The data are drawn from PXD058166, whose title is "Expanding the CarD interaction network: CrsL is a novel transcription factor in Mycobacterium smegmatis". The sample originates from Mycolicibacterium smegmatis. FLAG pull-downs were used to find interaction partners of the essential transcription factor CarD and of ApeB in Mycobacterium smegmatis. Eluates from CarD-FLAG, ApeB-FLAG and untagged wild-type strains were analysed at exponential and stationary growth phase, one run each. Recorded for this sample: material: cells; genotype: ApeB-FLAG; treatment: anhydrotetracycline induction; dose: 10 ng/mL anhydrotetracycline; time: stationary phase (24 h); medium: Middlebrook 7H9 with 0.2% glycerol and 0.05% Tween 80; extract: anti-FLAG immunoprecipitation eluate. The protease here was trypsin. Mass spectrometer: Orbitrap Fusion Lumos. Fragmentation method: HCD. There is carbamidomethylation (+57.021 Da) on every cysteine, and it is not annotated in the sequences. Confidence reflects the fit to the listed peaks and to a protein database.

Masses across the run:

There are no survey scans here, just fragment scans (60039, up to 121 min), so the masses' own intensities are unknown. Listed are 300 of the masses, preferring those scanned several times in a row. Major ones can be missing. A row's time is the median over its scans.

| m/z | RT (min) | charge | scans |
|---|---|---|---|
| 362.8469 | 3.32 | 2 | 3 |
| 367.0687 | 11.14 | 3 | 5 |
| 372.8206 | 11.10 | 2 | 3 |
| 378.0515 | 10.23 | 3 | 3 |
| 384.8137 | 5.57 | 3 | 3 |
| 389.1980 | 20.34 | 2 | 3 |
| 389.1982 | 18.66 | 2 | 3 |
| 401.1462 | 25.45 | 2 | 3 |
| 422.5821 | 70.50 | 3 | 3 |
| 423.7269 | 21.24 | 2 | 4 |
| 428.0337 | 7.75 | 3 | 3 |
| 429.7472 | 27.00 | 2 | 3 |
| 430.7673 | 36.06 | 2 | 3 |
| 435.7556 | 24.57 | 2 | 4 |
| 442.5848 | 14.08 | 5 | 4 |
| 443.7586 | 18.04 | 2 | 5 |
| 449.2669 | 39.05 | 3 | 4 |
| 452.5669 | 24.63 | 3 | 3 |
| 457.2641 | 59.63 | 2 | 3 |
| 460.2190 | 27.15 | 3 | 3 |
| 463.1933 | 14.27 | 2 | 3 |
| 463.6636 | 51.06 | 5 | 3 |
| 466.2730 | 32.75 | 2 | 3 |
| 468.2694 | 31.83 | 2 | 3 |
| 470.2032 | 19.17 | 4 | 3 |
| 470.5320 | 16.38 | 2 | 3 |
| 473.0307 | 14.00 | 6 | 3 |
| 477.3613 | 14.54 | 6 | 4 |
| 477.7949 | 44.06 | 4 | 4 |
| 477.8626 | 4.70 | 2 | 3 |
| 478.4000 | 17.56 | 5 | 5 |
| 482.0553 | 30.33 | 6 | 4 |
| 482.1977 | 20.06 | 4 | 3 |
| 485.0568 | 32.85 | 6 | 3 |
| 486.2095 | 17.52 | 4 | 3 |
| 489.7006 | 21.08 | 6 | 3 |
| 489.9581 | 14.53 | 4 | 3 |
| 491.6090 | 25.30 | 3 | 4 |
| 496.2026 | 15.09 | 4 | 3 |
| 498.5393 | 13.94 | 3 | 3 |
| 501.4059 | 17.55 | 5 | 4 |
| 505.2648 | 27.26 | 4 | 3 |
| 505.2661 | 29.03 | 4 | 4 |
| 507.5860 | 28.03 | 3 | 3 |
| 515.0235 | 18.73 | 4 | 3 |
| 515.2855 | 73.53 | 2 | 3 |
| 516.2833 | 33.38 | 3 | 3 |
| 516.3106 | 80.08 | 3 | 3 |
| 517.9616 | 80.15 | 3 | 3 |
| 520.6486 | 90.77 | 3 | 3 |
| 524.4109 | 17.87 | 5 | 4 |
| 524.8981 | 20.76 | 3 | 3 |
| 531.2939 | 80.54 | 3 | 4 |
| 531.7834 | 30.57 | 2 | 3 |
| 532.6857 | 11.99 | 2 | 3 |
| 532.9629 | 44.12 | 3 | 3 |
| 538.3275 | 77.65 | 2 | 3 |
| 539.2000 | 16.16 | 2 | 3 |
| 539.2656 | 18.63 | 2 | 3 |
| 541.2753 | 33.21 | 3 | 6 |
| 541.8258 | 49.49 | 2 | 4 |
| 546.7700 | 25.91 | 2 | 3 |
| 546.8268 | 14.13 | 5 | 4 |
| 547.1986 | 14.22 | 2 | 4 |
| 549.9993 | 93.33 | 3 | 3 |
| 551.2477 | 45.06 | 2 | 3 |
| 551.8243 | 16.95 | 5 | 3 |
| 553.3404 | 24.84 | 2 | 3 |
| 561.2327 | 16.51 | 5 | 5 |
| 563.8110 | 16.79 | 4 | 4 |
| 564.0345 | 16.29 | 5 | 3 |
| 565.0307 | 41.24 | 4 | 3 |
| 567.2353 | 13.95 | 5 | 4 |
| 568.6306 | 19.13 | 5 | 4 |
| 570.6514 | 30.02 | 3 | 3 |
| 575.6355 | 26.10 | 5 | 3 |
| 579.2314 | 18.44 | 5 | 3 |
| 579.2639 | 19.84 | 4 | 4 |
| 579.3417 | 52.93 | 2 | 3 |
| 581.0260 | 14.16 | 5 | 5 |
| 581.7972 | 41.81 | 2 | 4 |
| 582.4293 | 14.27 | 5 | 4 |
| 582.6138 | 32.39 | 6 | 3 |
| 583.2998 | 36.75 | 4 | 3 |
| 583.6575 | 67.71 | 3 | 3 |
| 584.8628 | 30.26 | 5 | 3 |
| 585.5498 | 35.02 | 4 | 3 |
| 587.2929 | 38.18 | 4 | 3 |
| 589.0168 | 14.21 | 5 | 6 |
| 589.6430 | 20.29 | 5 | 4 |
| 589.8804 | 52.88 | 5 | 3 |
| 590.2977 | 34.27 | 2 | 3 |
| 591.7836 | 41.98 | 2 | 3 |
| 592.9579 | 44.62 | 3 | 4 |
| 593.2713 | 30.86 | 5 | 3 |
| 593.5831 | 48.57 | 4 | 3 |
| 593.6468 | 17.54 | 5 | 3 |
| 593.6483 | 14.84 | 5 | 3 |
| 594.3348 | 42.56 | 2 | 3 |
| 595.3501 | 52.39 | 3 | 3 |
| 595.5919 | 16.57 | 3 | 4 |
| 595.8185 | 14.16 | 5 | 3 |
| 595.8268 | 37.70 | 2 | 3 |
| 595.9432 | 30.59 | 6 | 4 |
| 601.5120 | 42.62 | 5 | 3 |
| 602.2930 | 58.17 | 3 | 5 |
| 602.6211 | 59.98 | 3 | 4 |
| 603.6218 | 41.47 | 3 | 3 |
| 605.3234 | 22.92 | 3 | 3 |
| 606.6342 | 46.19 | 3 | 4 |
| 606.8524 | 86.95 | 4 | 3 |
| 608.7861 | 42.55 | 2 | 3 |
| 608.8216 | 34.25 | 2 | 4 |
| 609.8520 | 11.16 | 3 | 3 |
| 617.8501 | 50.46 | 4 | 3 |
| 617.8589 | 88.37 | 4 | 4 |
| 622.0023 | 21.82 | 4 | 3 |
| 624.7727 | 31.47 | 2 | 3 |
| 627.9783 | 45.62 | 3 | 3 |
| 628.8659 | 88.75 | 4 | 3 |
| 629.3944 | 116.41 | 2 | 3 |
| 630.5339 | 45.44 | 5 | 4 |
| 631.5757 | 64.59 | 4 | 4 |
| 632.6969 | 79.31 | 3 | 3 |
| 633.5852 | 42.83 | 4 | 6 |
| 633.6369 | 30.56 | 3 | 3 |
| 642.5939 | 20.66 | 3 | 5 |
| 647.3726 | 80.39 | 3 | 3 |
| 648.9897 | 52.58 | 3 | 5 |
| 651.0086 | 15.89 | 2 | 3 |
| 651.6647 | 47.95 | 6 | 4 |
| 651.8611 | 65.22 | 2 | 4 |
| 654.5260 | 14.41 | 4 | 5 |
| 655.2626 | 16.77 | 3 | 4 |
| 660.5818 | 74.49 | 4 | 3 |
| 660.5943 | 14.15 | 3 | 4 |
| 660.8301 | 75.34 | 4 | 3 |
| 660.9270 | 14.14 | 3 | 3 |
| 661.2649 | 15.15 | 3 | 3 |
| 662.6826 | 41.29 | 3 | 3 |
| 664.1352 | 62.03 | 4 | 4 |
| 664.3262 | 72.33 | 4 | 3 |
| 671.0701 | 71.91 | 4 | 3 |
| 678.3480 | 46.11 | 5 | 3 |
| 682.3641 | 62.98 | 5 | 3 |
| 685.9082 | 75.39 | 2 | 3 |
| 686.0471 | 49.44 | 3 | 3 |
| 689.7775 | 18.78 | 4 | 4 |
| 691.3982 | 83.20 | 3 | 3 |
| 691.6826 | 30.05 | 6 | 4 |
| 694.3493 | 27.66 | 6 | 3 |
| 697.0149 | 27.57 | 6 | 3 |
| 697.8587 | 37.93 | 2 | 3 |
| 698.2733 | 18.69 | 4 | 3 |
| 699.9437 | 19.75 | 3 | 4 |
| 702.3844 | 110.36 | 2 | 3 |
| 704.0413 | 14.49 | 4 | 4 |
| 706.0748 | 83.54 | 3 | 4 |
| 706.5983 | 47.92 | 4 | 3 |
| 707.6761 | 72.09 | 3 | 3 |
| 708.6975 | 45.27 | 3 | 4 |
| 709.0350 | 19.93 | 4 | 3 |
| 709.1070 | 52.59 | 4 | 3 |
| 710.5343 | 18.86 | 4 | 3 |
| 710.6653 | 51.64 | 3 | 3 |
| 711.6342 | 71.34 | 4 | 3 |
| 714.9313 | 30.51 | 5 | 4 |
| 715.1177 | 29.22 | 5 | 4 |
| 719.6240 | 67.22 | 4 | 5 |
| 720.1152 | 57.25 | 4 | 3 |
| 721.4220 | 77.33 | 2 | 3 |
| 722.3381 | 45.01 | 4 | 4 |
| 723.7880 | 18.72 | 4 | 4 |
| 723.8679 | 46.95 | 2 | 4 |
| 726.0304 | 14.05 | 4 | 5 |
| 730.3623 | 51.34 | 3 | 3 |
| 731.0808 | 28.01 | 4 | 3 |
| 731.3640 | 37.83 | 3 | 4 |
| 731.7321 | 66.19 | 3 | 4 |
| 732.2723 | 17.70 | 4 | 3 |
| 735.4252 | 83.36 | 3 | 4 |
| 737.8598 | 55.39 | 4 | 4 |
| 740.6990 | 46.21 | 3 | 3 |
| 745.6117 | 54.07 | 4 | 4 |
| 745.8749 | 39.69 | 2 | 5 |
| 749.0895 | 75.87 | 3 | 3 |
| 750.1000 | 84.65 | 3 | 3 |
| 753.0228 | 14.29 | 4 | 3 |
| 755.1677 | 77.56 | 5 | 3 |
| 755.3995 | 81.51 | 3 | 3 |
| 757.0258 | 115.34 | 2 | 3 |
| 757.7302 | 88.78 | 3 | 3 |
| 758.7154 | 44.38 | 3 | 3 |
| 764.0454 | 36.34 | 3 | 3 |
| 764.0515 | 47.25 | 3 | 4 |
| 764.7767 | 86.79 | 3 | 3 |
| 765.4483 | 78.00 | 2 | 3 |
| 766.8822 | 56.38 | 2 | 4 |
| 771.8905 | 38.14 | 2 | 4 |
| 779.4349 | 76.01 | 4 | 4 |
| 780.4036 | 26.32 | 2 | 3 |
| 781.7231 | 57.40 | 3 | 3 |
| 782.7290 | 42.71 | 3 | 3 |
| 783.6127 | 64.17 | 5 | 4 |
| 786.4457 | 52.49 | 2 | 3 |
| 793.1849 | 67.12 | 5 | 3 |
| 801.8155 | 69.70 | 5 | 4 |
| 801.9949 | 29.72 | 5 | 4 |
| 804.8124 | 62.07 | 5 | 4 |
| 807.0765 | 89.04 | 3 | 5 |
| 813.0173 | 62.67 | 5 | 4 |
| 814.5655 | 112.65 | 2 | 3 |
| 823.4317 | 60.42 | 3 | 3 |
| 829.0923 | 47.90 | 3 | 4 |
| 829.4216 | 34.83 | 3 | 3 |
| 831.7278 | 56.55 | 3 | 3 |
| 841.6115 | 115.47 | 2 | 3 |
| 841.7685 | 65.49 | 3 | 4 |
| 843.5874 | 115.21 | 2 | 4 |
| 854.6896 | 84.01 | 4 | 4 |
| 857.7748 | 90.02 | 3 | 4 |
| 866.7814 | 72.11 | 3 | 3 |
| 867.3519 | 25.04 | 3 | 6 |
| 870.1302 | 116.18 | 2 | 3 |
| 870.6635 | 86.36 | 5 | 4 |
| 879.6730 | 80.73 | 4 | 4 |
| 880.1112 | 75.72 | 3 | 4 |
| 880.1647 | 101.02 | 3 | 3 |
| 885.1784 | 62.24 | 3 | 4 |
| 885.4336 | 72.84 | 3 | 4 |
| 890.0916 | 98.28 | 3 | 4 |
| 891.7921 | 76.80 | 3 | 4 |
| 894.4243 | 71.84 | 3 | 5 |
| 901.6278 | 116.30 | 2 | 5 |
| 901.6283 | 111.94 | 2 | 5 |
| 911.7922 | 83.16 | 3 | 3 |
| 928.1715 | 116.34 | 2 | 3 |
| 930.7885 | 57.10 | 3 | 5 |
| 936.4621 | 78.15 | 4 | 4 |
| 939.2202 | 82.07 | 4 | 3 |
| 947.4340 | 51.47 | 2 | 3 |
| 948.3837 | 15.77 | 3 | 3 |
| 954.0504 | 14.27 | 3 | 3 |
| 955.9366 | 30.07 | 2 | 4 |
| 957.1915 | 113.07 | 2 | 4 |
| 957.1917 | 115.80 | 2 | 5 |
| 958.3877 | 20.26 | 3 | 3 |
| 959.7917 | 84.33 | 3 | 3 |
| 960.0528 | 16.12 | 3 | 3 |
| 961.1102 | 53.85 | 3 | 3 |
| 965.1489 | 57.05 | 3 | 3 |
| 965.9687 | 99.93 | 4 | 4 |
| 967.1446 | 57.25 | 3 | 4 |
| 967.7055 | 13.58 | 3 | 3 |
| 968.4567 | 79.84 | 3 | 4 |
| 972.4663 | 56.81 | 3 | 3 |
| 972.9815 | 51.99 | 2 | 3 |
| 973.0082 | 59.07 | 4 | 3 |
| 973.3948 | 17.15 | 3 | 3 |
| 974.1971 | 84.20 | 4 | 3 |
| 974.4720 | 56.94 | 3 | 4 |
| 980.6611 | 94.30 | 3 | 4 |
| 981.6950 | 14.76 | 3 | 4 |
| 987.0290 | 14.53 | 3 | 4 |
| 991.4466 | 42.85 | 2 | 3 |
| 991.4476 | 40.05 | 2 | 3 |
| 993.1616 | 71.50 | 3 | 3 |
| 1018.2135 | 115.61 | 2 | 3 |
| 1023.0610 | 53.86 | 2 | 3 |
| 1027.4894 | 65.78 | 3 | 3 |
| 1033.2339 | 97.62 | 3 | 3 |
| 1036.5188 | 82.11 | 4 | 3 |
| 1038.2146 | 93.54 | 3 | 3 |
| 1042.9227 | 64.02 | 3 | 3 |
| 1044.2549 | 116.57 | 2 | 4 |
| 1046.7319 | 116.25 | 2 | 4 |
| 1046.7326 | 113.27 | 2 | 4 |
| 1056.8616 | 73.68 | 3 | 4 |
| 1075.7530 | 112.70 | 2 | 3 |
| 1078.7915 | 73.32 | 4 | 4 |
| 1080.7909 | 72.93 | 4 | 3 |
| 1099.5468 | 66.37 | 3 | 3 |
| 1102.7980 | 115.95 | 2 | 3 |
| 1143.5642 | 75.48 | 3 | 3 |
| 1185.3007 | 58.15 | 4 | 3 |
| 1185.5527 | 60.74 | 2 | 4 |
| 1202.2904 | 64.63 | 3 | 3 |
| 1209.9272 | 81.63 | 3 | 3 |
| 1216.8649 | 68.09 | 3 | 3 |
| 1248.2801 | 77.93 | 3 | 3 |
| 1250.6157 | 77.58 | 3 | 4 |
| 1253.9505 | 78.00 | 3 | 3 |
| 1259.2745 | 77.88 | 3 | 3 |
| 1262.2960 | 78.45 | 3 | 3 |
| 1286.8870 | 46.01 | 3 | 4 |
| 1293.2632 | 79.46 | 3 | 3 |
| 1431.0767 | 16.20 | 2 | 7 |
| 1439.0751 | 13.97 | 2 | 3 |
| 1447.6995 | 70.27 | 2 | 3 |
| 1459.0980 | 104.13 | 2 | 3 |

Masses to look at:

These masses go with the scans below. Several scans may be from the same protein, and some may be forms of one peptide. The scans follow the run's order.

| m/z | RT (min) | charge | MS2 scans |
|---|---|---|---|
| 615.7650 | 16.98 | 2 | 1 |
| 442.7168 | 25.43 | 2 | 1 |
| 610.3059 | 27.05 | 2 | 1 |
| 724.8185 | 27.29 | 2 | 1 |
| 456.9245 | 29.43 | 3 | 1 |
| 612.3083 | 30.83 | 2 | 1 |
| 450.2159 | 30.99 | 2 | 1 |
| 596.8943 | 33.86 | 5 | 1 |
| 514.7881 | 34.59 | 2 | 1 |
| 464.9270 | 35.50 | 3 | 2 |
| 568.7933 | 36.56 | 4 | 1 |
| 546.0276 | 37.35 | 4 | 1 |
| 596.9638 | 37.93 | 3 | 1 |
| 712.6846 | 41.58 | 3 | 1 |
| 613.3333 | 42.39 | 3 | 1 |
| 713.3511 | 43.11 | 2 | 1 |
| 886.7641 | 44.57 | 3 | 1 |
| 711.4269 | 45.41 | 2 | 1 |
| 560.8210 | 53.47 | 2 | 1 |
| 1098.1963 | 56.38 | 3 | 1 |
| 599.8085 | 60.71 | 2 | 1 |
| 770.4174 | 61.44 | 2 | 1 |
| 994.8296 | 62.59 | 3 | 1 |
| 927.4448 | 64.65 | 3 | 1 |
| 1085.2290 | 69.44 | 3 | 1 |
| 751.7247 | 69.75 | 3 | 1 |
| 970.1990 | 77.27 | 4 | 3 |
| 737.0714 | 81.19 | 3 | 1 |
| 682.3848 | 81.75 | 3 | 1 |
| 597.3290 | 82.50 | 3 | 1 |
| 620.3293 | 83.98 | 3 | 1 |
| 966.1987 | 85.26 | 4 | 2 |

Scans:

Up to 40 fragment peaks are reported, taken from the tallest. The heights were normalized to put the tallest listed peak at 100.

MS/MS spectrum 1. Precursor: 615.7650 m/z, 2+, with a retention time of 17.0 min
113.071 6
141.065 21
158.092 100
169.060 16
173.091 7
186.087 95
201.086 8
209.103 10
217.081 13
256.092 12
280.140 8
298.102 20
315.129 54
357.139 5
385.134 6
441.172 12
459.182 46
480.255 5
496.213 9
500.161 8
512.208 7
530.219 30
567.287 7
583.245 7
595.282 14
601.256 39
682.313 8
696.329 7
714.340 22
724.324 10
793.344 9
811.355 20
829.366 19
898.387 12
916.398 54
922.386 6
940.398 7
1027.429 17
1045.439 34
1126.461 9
Assignment: NAESDLAAHSES
Confidence in the match: near certain, 99%
Not ruled out: none
Fragment matches: 158.092 a2, 169.060 b2-NH3, 173.091 int(AE-CO), 186.087 b2, 201.086 int(AE), 209.103 int(AH), 217.081 y2-H2O, 280.140 int(AAH), 298.102 b3-NH3, 315.129 b3, 385.134 b4-NH3, 441.172 y4-H2O, 459.182 y4, 500.161 b5-NH3, 512.208 y5-H2O, 530.219 y5, 583.245 y6-H2O, 601.256 y6, 696.329 y7-H2O, 714.340 y7, 811.355 y8-H2O, 829.366 y8, 898.387 y9-H2O, 916.398 y9, 1027.429 y10-H2O, 1045.439 y10

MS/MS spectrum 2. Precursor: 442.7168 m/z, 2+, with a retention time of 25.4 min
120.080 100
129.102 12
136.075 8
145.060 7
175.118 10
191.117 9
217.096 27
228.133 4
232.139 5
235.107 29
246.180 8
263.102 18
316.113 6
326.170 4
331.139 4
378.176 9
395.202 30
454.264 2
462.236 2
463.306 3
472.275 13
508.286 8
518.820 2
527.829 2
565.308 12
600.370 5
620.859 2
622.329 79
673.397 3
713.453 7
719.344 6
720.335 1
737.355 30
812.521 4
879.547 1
Assignment: FDGGIYGR
Confidence in the match: near certain, 99%
Not ruled out: none
Fragment matches: 120.080 imm. F, 136.075 imm. Y, 175.118 y1, 228.133 int(GGI), 232.139 y2, 235.107 a2, 263.102 b2, 378.176 y3-NH3, 395.202 y3, 508.286 y4, 565.308 y5, 622.329 y6, 719.344 y7-H2O, 720.335 y7-NH3, 737.355 y7
Probably mixed in: SGEEIVLKPEVK (3+, m/z 443.25): 145.060 b2, 246.180 y2, 472.275 y4, 600.370 y5, 713.453 y6, 812.521 y7

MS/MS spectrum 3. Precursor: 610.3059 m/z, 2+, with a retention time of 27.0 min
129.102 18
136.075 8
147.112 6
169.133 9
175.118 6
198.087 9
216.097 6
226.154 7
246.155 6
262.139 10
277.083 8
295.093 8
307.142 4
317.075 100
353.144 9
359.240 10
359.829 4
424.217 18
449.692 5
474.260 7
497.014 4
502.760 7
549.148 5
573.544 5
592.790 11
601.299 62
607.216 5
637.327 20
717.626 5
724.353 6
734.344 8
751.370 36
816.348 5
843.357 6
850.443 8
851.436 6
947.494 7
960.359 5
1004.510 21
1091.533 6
Assignment: QSGPVNYDLAR
Confidence in the match: near certain, 99%
Not ruled out: none
Fragment matches: 136.075 imm. Y, 175.118 y1, 198.087 b2-H2O, 216.097 b2, 246.155 y2, 353.144 b4-NH3, 359.240 y3, 474.260 y4, 502.760 y9^2, 601.299 precursor-H2O^2, 637.327 y5, 734.344 y6-NH3, 751.370 y6, 843.357 b8-H2O, 850.443 y7, 947.494 y8, 1004.510 y9, 1091.533 y10

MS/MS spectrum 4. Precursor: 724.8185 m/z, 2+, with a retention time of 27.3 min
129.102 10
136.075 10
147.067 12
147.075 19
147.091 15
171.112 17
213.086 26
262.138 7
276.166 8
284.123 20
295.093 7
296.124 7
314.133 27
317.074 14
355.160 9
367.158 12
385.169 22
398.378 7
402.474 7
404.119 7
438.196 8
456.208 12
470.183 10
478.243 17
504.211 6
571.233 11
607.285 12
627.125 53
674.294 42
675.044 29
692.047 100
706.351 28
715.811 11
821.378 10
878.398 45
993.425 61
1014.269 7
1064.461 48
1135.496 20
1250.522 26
Assignment: TPDAADGDVEAMTR
Confidence in the match: near certain, 99%
Not ruled out: none
Fragment matches: 171.112 a2, 213.086 int(PD), 276.166 y2, 284.123 int(PDA), 296.124 b3-H2O, 314.133 b3, 355.160 int(PDAA), 367.158 b4-H2O, 385.169 b4, 438.196 b5-H2O, 456.208 b5, 470.183 int(PDAAD), 478.243 y4, 571.233 b6, 607.285 y5, 674.294 y13^2, 706.351 y6, 715.811 precursor-H2O^2, 821.378 y7, 878.398 y8, 993.425 y9, 1064.461 y10, 1135.496 y11, 1250.522 y12

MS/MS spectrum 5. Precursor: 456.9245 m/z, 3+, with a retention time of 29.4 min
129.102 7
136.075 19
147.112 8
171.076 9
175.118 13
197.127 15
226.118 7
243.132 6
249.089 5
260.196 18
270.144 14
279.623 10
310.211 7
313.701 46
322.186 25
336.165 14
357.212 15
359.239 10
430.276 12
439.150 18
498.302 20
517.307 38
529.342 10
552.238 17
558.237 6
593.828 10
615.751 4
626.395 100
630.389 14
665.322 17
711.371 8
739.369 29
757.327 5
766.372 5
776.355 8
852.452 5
Assignment: GEIRDPALSAALR
Confidence in the match: very likely, 90%
Not ruled out: none
Fragment matches: 175.118 y1, 359.239 y3, 430.276 y4, 517.307 y5, 630.389 y6, 711.371 a7, 739.369 b7, 852.452 b8

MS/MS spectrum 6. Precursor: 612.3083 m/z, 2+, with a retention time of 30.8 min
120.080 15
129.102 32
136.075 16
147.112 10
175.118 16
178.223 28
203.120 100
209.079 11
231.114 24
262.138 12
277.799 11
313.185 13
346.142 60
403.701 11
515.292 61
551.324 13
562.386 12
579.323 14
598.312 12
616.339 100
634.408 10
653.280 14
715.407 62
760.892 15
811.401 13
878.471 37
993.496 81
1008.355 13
Assignment: MVDYVTPSGVR
Confidence in the match: near certain, 99%
Not ruled out: none
Fragment matches: 136.075 imm. Y, 175.118 y1, 203.120 a2, 231.114 b2, 346.142 b3, 515.292 y5, 616.339 y6, 715.407 y7, 878.471 y8, 993.496 y9

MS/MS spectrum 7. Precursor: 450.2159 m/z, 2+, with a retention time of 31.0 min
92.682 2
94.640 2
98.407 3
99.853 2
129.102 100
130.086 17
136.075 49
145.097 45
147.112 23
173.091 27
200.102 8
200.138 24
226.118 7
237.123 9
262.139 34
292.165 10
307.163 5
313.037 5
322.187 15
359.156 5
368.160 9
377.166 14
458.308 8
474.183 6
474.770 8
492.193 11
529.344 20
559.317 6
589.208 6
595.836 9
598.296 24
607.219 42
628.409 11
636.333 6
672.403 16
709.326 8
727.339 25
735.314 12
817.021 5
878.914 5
Assignment: TAEFEFR
Confidence in the match: toss-up, 50%
Not ruled out: none
Fragment matches: 145.097 a2, 173.091 b2, 322.187 y2, 598.296 y4, 709.326 y5-H2O, 727.339 y5

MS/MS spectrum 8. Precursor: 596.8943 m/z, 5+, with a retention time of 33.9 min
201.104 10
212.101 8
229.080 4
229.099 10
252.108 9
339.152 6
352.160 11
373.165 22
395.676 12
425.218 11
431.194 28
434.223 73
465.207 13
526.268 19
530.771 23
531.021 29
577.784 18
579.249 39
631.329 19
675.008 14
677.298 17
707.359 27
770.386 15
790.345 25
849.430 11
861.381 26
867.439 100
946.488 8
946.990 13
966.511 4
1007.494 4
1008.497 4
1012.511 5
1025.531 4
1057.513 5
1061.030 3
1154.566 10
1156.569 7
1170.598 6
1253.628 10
Assignment: (+42.01)-ADVHNPNAPMLEQHTIGFVPASDRHGK
Confidence in the match: very likely, 90%
Not ruled out: none
Fragment matches: 201.104 int(PM-CO), 212.101 int(NP), 229.080 b2, 229.099 int(PM), 252.108 int(HN), 352.160 int(DVH), 395.676 b7^2, 425.218 y8-H2O^2, 431.194 b8^2, 434.223 y8^2, 465.207 b4, 579.249 b5, 631.329 y17^3, 675.008 y18^3, 707.359 y19^3, 770.386 y7, 790.345 b7, 849.430 y8-H2O, 861.381 b8, 867.439 y8, 946.488 y17^2, 946.990 y17^2 isotope, 966.511 y9, 1057.513 b19^2, 1170.598 y11

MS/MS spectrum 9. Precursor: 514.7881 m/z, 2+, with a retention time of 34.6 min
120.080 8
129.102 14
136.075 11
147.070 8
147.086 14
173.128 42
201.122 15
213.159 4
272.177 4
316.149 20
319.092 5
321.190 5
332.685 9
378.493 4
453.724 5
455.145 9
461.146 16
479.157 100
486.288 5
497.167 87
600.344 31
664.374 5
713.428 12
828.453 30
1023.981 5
Assignment: TVDLPSLQR
Confidence in the match: toss-up, 60%
Not ruled out: none
Fragment matches: 173.128 a2, 201.122 b2, 316.149 b3, 600.344 y5, 713.428 y6, 828.453 y7

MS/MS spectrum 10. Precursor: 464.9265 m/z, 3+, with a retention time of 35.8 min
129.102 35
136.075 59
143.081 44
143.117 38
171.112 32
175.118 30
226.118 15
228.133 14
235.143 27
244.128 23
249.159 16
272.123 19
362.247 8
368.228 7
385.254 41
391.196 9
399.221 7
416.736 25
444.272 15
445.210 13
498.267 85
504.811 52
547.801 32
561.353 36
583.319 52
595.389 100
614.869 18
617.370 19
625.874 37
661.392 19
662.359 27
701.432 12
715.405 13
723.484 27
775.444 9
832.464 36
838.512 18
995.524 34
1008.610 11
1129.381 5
Assignment: GAVAVYGIDKFPR
Confidence in the match: near certain, 99%
Not ruled out: none
Fragment matches: 136.075 imm. Y, 175.118 y1, 228.133 b3, 391.196 int(DKF), 416.736 y7^2, 498.267 y8^2, 547.801 y9^2, 583.319 y10^2, 662.359 y5, 775.444 y6, 832.464 y7, 995.524 y8

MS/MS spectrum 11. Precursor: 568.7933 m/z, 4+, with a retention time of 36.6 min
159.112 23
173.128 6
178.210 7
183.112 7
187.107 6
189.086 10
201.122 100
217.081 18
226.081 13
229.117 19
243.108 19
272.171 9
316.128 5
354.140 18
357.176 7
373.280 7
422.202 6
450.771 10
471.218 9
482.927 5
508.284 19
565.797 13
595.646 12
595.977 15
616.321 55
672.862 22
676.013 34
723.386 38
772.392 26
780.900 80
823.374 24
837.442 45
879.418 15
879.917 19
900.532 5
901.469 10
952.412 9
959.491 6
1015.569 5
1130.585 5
Assignment: DLQNQIDTLTDDKNRLNQK
Confidence in the match: near certain, 99%
Not ruled out: none
Fragment matches: 189.086 int(DT-CO), 201.122 a2, 217.081 int(DT), 229.117 b2, 243.108 int(QN), 357.176 b3, 450.771 y7^2, 471.218 b4, 508.284 y8^2, 565.797 y9^2, 616.321 y10^2, 672.862 y11^2, 723.386 y12^2, 772.392 y13-NH3^2, 780.900 y13^2, 837.442 y14^2, 900.532 y7, 901.469 y15^2, 1015.569 y8, 1130.585 y9

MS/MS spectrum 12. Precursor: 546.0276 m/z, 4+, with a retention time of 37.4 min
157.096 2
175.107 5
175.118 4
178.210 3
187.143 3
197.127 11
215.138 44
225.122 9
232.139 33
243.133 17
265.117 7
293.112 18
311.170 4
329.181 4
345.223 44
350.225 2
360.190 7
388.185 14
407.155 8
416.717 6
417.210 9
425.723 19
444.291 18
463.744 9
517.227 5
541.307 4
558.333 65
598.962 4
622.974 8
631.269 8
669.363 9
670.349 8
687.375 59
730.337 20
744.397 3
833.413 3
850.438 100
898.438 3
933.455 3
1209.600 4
Assignment: TTIADLNDKPADTHDVWLR
Confidence in the match: likely, 70%
Not ruled out: none
Fragment matches: 175.107 a2, 175.118 y1, 463.744 y7^2, 598.962 y15^3, 933.455 y16^2, 1209.600 y10

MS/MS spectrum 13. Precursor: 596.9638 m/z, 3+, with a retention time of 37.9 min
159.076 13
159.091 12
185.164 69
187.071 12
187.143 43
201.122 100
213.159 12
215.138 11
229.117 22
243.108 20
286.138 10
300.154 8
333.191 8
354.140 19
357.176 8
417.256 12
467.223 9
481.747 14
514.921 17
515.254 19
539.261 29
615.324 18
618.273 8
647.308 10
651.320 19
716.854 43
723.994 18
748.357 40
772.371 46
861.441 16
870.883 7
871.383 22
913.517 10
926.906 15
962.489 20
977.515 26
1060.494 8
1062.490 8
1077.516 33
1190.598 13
Relative to scan 11, this peptide measures about 483.27 Da lighter. Recurring here: that scan's b2 and b3. Moved by the same mass, divided by the ion's charge: that scan's y7 to 417.256 (y3 here), y9 to 647.308 (y5 here), y12^2 to 481.747 (y8^2 here), y13^2 to 539.261 (y9^2 here).
Assignment: DLQNQIDTLTDDKNR
Confidence in the match: near certain, 99%
Not ruled out: none
Fragment matches: 187.143 int(TL-CO), 201.122 a2, 215.138 int(TL), 229.117 b2, 243.108 int(QN), 357.176 b3, 417.256 y3, 481.747 y8^2, 515.254 y4-NH3, 539.261 y9^2, 647.308 y5, 651.320 y11-NH3^2, 716.854 y12^2, 748.357 y6, 772.371 y13-NH3^2, 861.441 y7, 962.489 y8, 1060.494 y9-NH3, 1077.516 y9, 1190.598 y10

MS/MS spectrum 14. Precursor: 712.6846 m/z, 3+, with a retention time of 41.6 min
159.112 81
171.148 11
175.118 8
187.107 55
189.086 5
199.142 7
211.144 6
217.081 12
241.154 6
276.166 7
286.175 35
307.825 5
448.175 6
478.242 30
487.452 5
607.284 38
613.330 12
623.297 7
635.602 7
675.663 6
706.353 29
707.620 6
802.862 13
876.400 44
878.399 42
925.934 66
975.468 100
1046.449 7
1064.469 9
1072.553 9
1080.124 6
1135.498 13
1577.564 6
Relative to scan 4, this peptide measures about 687.41 Da heavier. The peaks in common include scan 4's y2, y4, y5, y6, y8, y10 and y11.
Assignment: SVVVFRTPDAADGDVEAMTR
Confidence in the match: near certain, 99%
Not ruled out: none
Fragment matches: 159.112 a2, 171.148 int(VV-CO), 175.118 y1, 187.107 b2, 199.142 int(VV), 276.166 y2, 286.175 b3, 478.242 y4, 607.284 y5, 706.353 y6, 802.862 y15^2, 876.400 y16^2, 878.399 y8, 925.934 y17^2, 975.468 y18^2, 1046.449 y10-H2O, 1064.469 y10, 1135.498 y11

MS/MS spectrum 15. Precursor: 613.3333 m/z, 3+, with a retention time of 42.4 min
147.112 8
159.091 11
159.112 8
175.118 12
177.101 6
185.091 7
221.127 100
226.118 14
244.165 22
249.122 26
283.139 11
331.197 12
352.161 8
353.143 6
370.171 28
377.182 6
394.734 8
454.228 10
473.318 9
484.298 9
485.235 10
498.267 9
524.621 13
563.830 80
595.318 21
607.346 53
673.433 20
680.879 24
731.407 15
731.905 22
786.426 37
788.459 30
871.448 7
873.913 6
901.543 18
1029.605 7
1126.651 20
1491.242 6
Assignment: not identified

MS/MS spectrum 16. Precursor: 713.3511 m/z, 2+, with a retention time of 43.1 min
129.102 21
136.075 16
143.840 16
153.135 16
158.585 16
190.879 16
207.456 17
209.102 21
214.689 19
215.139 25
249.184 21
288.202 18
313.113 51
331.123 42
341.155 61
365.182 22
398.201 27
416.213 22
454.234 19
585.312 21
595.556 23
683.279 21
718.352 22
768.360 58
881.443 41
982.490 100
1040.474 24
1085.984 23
Assignment: DGTGITLNEALHAN
Confidence in the match: very likely, 90%
Not ruled out: none
Fragment matches: 209.102 int(HA), 215.139 int(IT), 313.113 b4-H2O, 331.123 b4, 341.155 y3, 454.234 y4, 768.360 y7, 881.443 y8, 982.490 y9

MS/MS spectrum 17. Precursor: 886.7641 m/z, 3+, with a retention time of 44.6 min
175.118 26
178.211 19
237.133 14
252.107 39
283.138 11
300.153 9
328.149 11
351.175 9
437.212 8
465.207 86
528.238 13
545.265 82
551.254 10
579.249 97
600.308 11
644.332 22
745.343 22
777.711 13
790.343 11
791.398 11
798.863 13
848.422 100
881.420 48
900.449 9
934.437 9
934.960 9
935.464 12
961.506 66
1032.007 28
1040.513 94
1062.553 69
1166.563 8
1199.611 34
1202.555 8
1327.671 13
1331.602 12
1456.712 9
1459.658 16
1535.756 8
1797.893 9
Relative to scan 8, the neutral mass is about 322.16 Da lighter. Shared peaks include that scan's b4, b5 and b7. Shifted by that mass: that scan's y8 to 545.265 (y5 here), y9 to 644.332 (y6 here), y11 to 848.422 (y8 here).
Assignment: (+42.01)-ADVHNPNAPMLEQHTIGFVPASDR
Confidence in the match: near certain, 99%
Not ruled out: none
Fragment matches: 175.118 y1, 237.133 int(VH), 252.107 int(HN), 283.138 int(PNA), 300.153 a3, 328.149 b3, 351.175 int(VHN), 437.212 a4, 465.207 b4, 528.238 y5-NH3, 545.265 y5, 551.254 a5, 579.249 b5, 600.308 y11^2, 644.332 y6, 777.711 y21^3, 790.343 b7, 791.398 y7, 798.863 b14^2, 848.422 y8, 934.437 b17^2, 934.960 y17^2, 935.464 y17^2 isotope, 961.506 y9, 1032.007 y19-NH3^2, 1040.513 y19^2, 1062.553 y10, 1199.611 y11, 1202.555 b11, 1327.671 y12, 1331.602 b12, 1456.712 y13, 1459.658 b13, 1797.893 y16

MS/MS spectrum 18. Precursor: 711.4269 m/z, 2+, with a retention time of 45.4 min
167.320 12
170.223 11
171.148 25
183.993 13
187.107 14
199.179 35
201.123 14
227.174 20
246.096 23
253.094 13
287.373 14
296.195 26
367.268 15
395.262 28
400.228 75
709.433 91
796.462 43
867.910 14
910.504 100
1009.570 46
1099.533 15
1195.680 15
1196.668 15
Assignment: LLSVVNSPIVPAGR
Confidence in the match: very likely, 90%
Not ruled out: none
Fragment matches: 187.107 int(SV), 199.179 a2, 201.123 int(LS), 227.174 b2, 296.195 b3-H2O, 395.262 b4-H2O, 400.228 y4, 709.433 y7, 796.462 y8, 910.504 y9, 1009.570 y10, 1195.680 y12

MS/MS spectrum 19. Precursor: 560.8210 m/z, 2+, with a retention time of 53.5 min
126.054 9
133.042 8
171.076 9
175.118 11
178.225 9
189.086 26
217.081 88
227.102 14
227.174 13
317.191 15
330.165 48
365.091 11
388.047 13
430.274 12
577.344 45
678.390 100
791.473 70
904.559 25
Assignment: SEILTFLAAR
Confidence in the match: near certain, 99%
Not ruled out: none
Fragment matches: 175.118 y1, 189.086 a2, 217.081 b2, 227.174 int(IL), 317.191 y3, 330.165 b3, 430.274 y4, 577.344 y5, 678.390 y6, 791.473 y7, 904.559 y8

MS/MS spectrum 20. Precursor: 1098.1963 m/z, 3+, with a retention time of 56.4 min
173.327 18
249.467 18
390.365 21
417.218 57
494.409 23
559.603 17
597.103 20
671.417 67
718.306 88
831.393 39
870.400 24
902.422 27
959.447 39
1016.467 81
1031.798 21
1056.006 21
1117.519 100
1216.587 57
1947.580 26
Assignment: ESGFLTYENSHIGAADTALVVTGGALGEDAGNR
Confidence in the match: very likely, 90%
Not ruled out: none
Fragment matches: 417.218 y4, 718.306 y7, 831.393 y8, 902.422 y9, 959.447 y10, 1016.467 y11, 1117.519 y12, 1216.587 y13

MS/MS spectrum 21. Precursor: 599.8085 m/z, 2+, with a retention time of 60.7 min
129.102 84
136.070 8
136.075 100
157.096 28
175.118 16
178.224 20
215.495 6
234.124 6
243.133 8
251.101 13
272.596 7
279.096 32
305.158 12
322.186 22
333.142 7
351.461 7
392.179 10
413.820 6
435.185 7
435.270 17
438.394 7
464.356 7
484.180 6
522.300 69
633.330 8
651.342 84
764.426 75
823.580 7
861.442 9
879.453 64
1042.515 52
Assignment: GVYDLESIFR
Confidence in the match: near certain, 99%
Not ruled out: none
Fragment matches: 129.102 a2, 136.075 imm. Y, 157.096 b2, 175.118 y1, 243.133 int(LE), 251.101 int(YD-CO), 279.096 int(YD), 305.158 y2-NH3, 322.186 y2, 392.179 int(YDL), 435.185 b4, 435.270 y3, 522.300 y4, 633.330 y5-H2O, 651.342 y5, 764.426 y6, 861.442 y7-H2O, 879.453 y7, 1042.515 y8

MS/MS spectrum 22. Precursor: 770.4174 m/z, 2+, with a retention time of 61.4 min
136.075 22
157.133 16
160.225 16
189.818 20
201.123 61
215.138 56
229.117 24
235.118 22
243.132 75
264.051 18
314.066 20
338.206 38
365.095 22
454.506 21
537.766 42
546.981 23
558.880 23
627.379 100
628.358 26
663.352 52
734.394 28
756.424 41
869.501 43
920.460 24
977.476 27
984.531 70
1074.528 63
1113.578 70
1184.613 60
Assignment: ELLAEDLEPLIER
Confidence in the match: near certain, 99%
Not ruled out: none
Fragment matches: 215.138 a2, 243.132 b2, 338.206 b3-H2O, 627.379 y5, 756.424 y6, 869.501 y7, 984.531 y8, 1113.578 y9, 1184.613 y10
Probably mixed in: DIDDLIM(+15.99)GCGQPGGEAGFNIGR (3+, m/z 770.02): 229.117 b2, 663.352 y6, 734.394 y7, 977.476 y10, 1074.528 y11

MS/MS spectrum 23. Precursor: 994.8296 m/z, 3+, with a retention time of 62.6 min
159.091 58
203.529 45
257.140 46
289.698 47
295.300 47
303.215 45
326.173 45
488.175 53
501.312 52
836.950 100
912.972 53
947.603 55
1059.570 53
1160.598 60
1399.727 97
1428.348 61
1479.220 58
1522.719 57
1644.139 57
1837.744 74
Assignment: no confident match

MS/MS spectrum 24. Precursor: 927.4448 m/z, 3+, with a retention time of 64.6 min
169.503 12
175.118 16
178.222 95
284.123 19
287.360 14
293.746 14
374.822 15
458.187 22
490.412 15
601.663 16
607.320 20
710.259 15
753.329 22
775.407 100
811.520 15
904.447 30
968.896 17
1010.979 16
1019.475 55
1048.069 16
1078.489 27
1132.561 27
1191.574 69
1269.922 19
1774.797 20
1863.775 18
Assignment: DSVWQHPDLLPSASDLDEPAGFIDR
Confidence in the match: very likely, 90%
Not ruled out: none
Fragment matches: 175.118 y1, 284.123 b3-H2O, 458.187 int(PSASD), 607.320 y5, 753.329 b6, 775.407 y7, 904.447 y8, 1019.475 y9, 1078.489 b9, 1132.561 y10, 1191.574 b10

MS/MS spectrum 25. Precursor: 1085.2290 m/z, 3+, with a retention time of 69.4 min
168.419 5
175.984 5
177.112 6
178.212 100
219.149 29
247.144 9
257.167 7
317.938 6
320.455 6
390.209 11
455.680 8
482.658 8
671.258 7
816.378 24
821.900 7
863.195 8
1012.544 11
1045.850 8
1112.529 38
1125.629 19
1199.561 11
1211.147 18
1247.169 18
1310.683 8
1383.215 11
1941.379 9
Assignment: FVDQGSQAGDLLGIALLIDKSPGAAPVDDSQR
Confidence in the match: toss-up, 60%
Not ruled out: none
Fragment matches: 219.149 a2, 247.144 b2, 390.209 y3, 816.378 y7, 1112.529 y11, 1199.561 y12, 1211.147 y24^2

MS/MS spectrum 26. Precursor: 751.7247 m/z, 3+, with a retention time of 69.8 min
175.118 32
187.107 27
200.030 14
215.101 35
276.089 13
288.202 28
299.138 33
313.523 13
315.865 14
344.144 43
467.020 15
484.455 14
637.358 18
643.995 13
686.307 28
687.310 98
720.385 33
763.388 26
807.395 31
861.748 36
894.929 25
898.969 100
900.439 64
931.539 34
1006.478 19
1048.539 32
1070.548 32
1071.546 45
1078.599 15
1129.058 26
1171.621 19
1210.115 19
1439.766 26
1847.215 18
Assignment: DVELPPVGDVILQDTETGVTR
Confidence in the match: very likely, 90%
Not ruled out: none
Fragment matches: 175.118 y1, 187.107 a2, 215.101 b2, 344.144 b3, 763.388 y7, 898.969 y17^2, 1006.478 y9

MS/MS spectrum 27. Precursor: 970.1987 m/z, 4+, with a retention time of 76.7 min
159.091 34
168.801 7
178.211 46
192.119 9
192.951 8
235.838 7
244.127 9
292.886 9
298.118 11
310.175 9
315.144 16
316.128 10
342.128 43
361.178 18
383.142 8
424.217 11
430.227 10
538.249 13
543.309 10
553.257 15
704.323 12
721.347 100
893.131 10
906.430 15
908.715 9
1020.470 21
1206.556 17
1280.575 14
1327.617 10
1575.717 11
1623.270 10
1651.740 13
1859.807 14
Assignment: DKVSLTCM(+15.99)ITDFFPEDITVEWQWNGQPAENYK
Confidence in the match: very likely, 90%
Not ruled out: none
Fragment matches: 159.091 imm. W, 244.127 b2, 298.118 int(EW-H2O), 310.175 y2, 315.144 int(WQ), 316.128 int(EW), 342.128 int(PED), 361.178 y6^2, 424.217 y3, 430.227 b4, 543.309 b5, 553.257 y4, 704.323 y6-NH3, 721.347 y6, 906.430 y8, 1020.470 y9, 1206.556 y10, 1280.575 b11, 1327.617 b22-H2O^2

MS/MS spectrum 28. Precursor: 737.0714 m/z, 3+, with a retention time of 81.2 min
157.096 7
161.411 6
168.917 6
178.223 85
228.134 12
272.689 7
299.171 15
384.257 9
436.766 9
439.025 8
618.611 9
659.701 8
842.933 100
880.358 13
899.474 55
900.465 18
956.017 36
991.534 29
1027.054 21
Assignment: GVAALLPEAIEAFAEGLERPR
Confidence in the match: very likely, 90%
Not ruled out: none
Fragment matches: 157.096 b2, 228.134 b3, 299.171 b4, 842.933 y15^2, 899.474 y16^2, 956.017 y17^2, 991.534 y18^2, 1027.054 y19^2

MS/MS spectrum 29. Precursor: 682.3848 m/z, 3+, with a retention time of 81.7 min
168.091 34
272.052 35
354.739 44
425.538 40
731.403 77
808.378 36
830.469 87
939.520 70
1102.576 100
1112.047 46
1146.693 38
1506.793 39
Assignment: VRVADEVLGYIVDIVGATR
Confidence in the match: toss-up, 60%
Not ruled out: none
Fragment matches: 731.403 y7, 830.469 y8, 939.520 b9, 1102.576 b10

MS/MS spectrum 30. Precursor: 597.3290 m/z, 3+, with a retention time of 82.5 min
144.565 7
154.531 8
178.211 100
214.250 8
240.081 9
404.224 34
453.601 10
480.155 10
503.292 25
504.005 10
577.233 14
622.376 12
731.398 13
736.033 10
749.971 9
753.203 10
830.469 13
Assignment: VADEVLGYIVDIVGATR
Confidence in the match: very likely, 90%
Not ruled out: none
Fragment matches: 404.224 y4, 503.292 y5, 731.398 y7, 830.469 y8

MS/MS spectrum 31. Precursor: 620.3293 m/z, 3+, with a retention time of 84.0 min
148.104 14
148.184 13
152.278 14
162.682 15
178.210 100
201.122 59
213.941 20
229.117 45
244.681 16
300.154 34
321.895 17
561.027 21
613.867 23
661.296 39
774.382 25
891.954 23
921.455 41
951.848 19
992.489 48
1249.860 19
Assignment: DLAVAAAAAIAFLNSGGGNR
Confidence in the match: very likely, 90%
Not ruled out: none
Fragment matches: 201.122 a2, 229.117 b2, 300.154 b3, 661.296 y7, 774.382 y8, 921.455 y9, 992.489 y10

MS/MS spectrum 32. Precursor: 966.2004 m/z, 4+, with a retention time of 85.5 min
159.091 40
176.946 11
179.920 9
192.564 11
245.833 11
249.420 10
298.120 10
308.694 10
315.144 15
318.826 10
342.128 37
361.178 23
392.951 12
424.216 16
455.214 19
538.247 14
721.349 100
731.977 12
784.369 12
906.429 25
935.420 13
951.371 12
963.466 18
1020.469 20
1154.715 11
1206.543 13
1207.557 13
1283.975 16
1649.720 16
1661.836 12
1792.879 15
Relative to scan 27, the neutral mass is about 15.99 Da lighter. Recurring here: that scan's y3, y6, y6^2, y8, y9 and y10.
Assignment: DKVSLTCMITDFFPEDITVEWQWNGQPAENYK
Confidence in the match: toss-up, 60%
Not ruled out: none
Fragment matches: 159.091 imm. W, 315.144 int(WQ), 342.128 int(PED), 361.178 y6^2, 424.216 y3, 455.214 int(PEDI), 721.349 y6, 906.429 y8, 935.420 b8, 1020.469 y9, 1206.543 y10, 1207.557 y10 isotope, 1649.720 y13

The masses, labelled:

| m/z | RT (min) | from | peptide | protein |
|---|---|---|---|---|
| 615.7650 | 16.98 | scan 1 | NAESDLAAHSES | Cytosine/purine/uracil/thiamine/allantoin permease family protein (A0QT21) |
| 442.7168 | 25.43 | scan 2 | FDGGIYGR | Cytosine/purine/uracil/thiamine/allantoin permease family protein (A0QT21) |
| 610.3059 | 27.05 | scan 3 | QSGPVNYDLAR | Hydrolase (I7FA22) |
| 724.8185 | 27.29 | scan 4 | TPDAADGDVEAMTR | Channel-forming protein (I7GC18) |
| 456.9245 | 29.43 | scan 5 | GEIRDPALSAALR | DUF58 domain-containing protein (I7G8K6) |
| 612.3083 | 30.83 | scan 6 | MVDYVTPSGVR | dapD |
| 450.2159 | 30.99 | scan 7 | TAEFEFR (uncertain) | ATPase family protein associated with various cellular activities (AAA) (A0R5K0), if the peptide is right |
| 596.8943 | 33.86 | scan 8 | (+42.01)-ADVHNPNAPMLEQHTIGFVPASDRHGK | Cytosine/purine/uracil/thiamine/allantoin permease family protein (A0QT21) |
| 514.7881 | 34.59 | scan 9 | TVDLPSLQR (uncertain) | DUF58 domain-containing protein (I7G8K6), if the peptide is right |
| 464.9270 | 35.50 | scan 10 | GAVAVYGIDKFPR | dapD |
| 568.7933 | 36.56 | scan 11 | DLQNQIDTLTDDKNRLNQK | Channel-forming protein (I7GC18) |
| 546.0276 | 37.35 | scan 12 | TTIADLNDKPADTHDVWLR (uncertain) | dapD, if the peptide is right |
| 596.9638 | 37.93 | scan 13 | DLQNQIDTLTDDKNR | Channel-forming protein (I7GC18) |
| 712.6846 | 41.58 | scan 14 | SVVVFRTPDAADGDVEAMTR | Channel-forming protein (I7GC18) |
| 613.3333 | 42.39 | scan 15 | not assigned | - |
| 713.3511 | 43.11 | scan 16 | DGTGITLNEALHAN | dapD |
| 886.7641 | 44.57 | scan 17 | (+42.01)-ADVHNPNAPMLEQHTIGFVPASDR | Cytosine/purine/uracil/thiamine/allantoin permease family protein (A0QT21) |
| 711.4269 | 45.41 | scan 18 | LLSVVNSPIVPAGR | Channel-forming protein (I7GC18) |
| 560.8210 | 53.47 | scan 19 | SEILTFLAAR | Hydrolase (I7FA22) |
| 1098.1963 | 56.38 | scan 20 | ESGFLTYENSHIGAADTALVVTGGALGEDAGNR | Channel-forming protein (I7GC18) |
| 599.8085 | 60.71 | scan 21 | GVYDLESIFR | Cytosine/purine/uracil/thiamine/allantoin permease family protein (A0QT21) |
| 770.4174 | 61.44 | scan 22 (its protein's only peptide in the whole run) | ELLAEDLEPLIER | Thioredoxin domain-containing protein (A0QR35) (rests on one peptide) |
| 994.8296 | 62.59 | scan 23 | not assigned | - |
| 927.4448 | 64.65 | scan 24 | DSVWQHPDLLPSASDLDEPAGFIDR | Hydrolase (I7FA22) |
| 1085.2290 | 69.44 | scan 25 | FVDQGSQAGDLLGIALLIDKSPGAAPVDDSQR (uncertain) | Channel-forming protein (I7GC18), if the peptide is right |
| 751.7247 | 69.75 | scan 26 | DVELPPVGDVILQDTETGVTR | DUF58 domain-containing protein (I7G8K6) |
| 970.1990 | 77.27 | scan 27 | DKVSLTCM(+15.99)ITDFFPEDITVEWQWNGQPAENYK | - |
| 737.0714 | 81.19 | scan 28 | GVAALLPEAIEAFAEGLERPR | Hydrolase (I7FA22) |
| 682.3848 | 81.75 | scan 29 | VRVADEVLGYIVDIVGATR (uncertain) | ATPase family protein associated with various cellular activities (AAA) (A0R5K0), if the peptide is right |
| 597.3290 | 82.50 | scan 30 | VADEVLGYIVDIVGATR | ATPase family protein associated with various cellular activities (AAA) (A0R5K0) |
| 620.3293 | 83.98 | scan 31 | DLAVAAAAAIAFLNSGGGNR | DUF58 domain-containing protein (I7G8K6) |
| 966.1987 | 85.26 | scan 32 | DKVSLTCMITDFFPEDITVEWQWNGQPAENYK (uncertain) | - |

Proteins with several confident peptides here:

- Scans 1, 2, 8, 17 and 21: 5 peptides of Cytosine/purine/uracil/thiamine/allantoin permease family protein (MSMEG_1683, A0QT21). These scans cover residues 2-28, 380-397 and 472-483 of its 483 residues.
- Scans 3, 19, 24 and 28: 4 peptides of Hydrolase (MSMEI_1913, I7FA22). These scans cover residues 80-90, 222-252 and 410-434 of its 475 residues.
- Scans 4, 11, 13, 14, 18 and 20: 6 peptides of Channel-forming protein (MSMEI_3657, I7GC18). These scans cover residues 43-61, 85-104, 132-145 and 191-223 of its 308 residues. Scan 25 may belong here too.
- Scans 5, 26 and 31: 3 peptides of DUF58 domain-containing protein (MSMEI_3067, I7G8K6). These scans cover residues 17-29, 118-137 and 233-253 of its 315 residues. Scan 9 may belong here too.
- Scans 6, 10 and 16: 3 peptides of 2,3,4,5-tetrahydropyridine-2,6-dicarboxylate N-succinyltransferase (dapD, A0R2G5). These scans cover residues 135-158 and 301-314 of its 314 residues. Scan 12 may belong here too.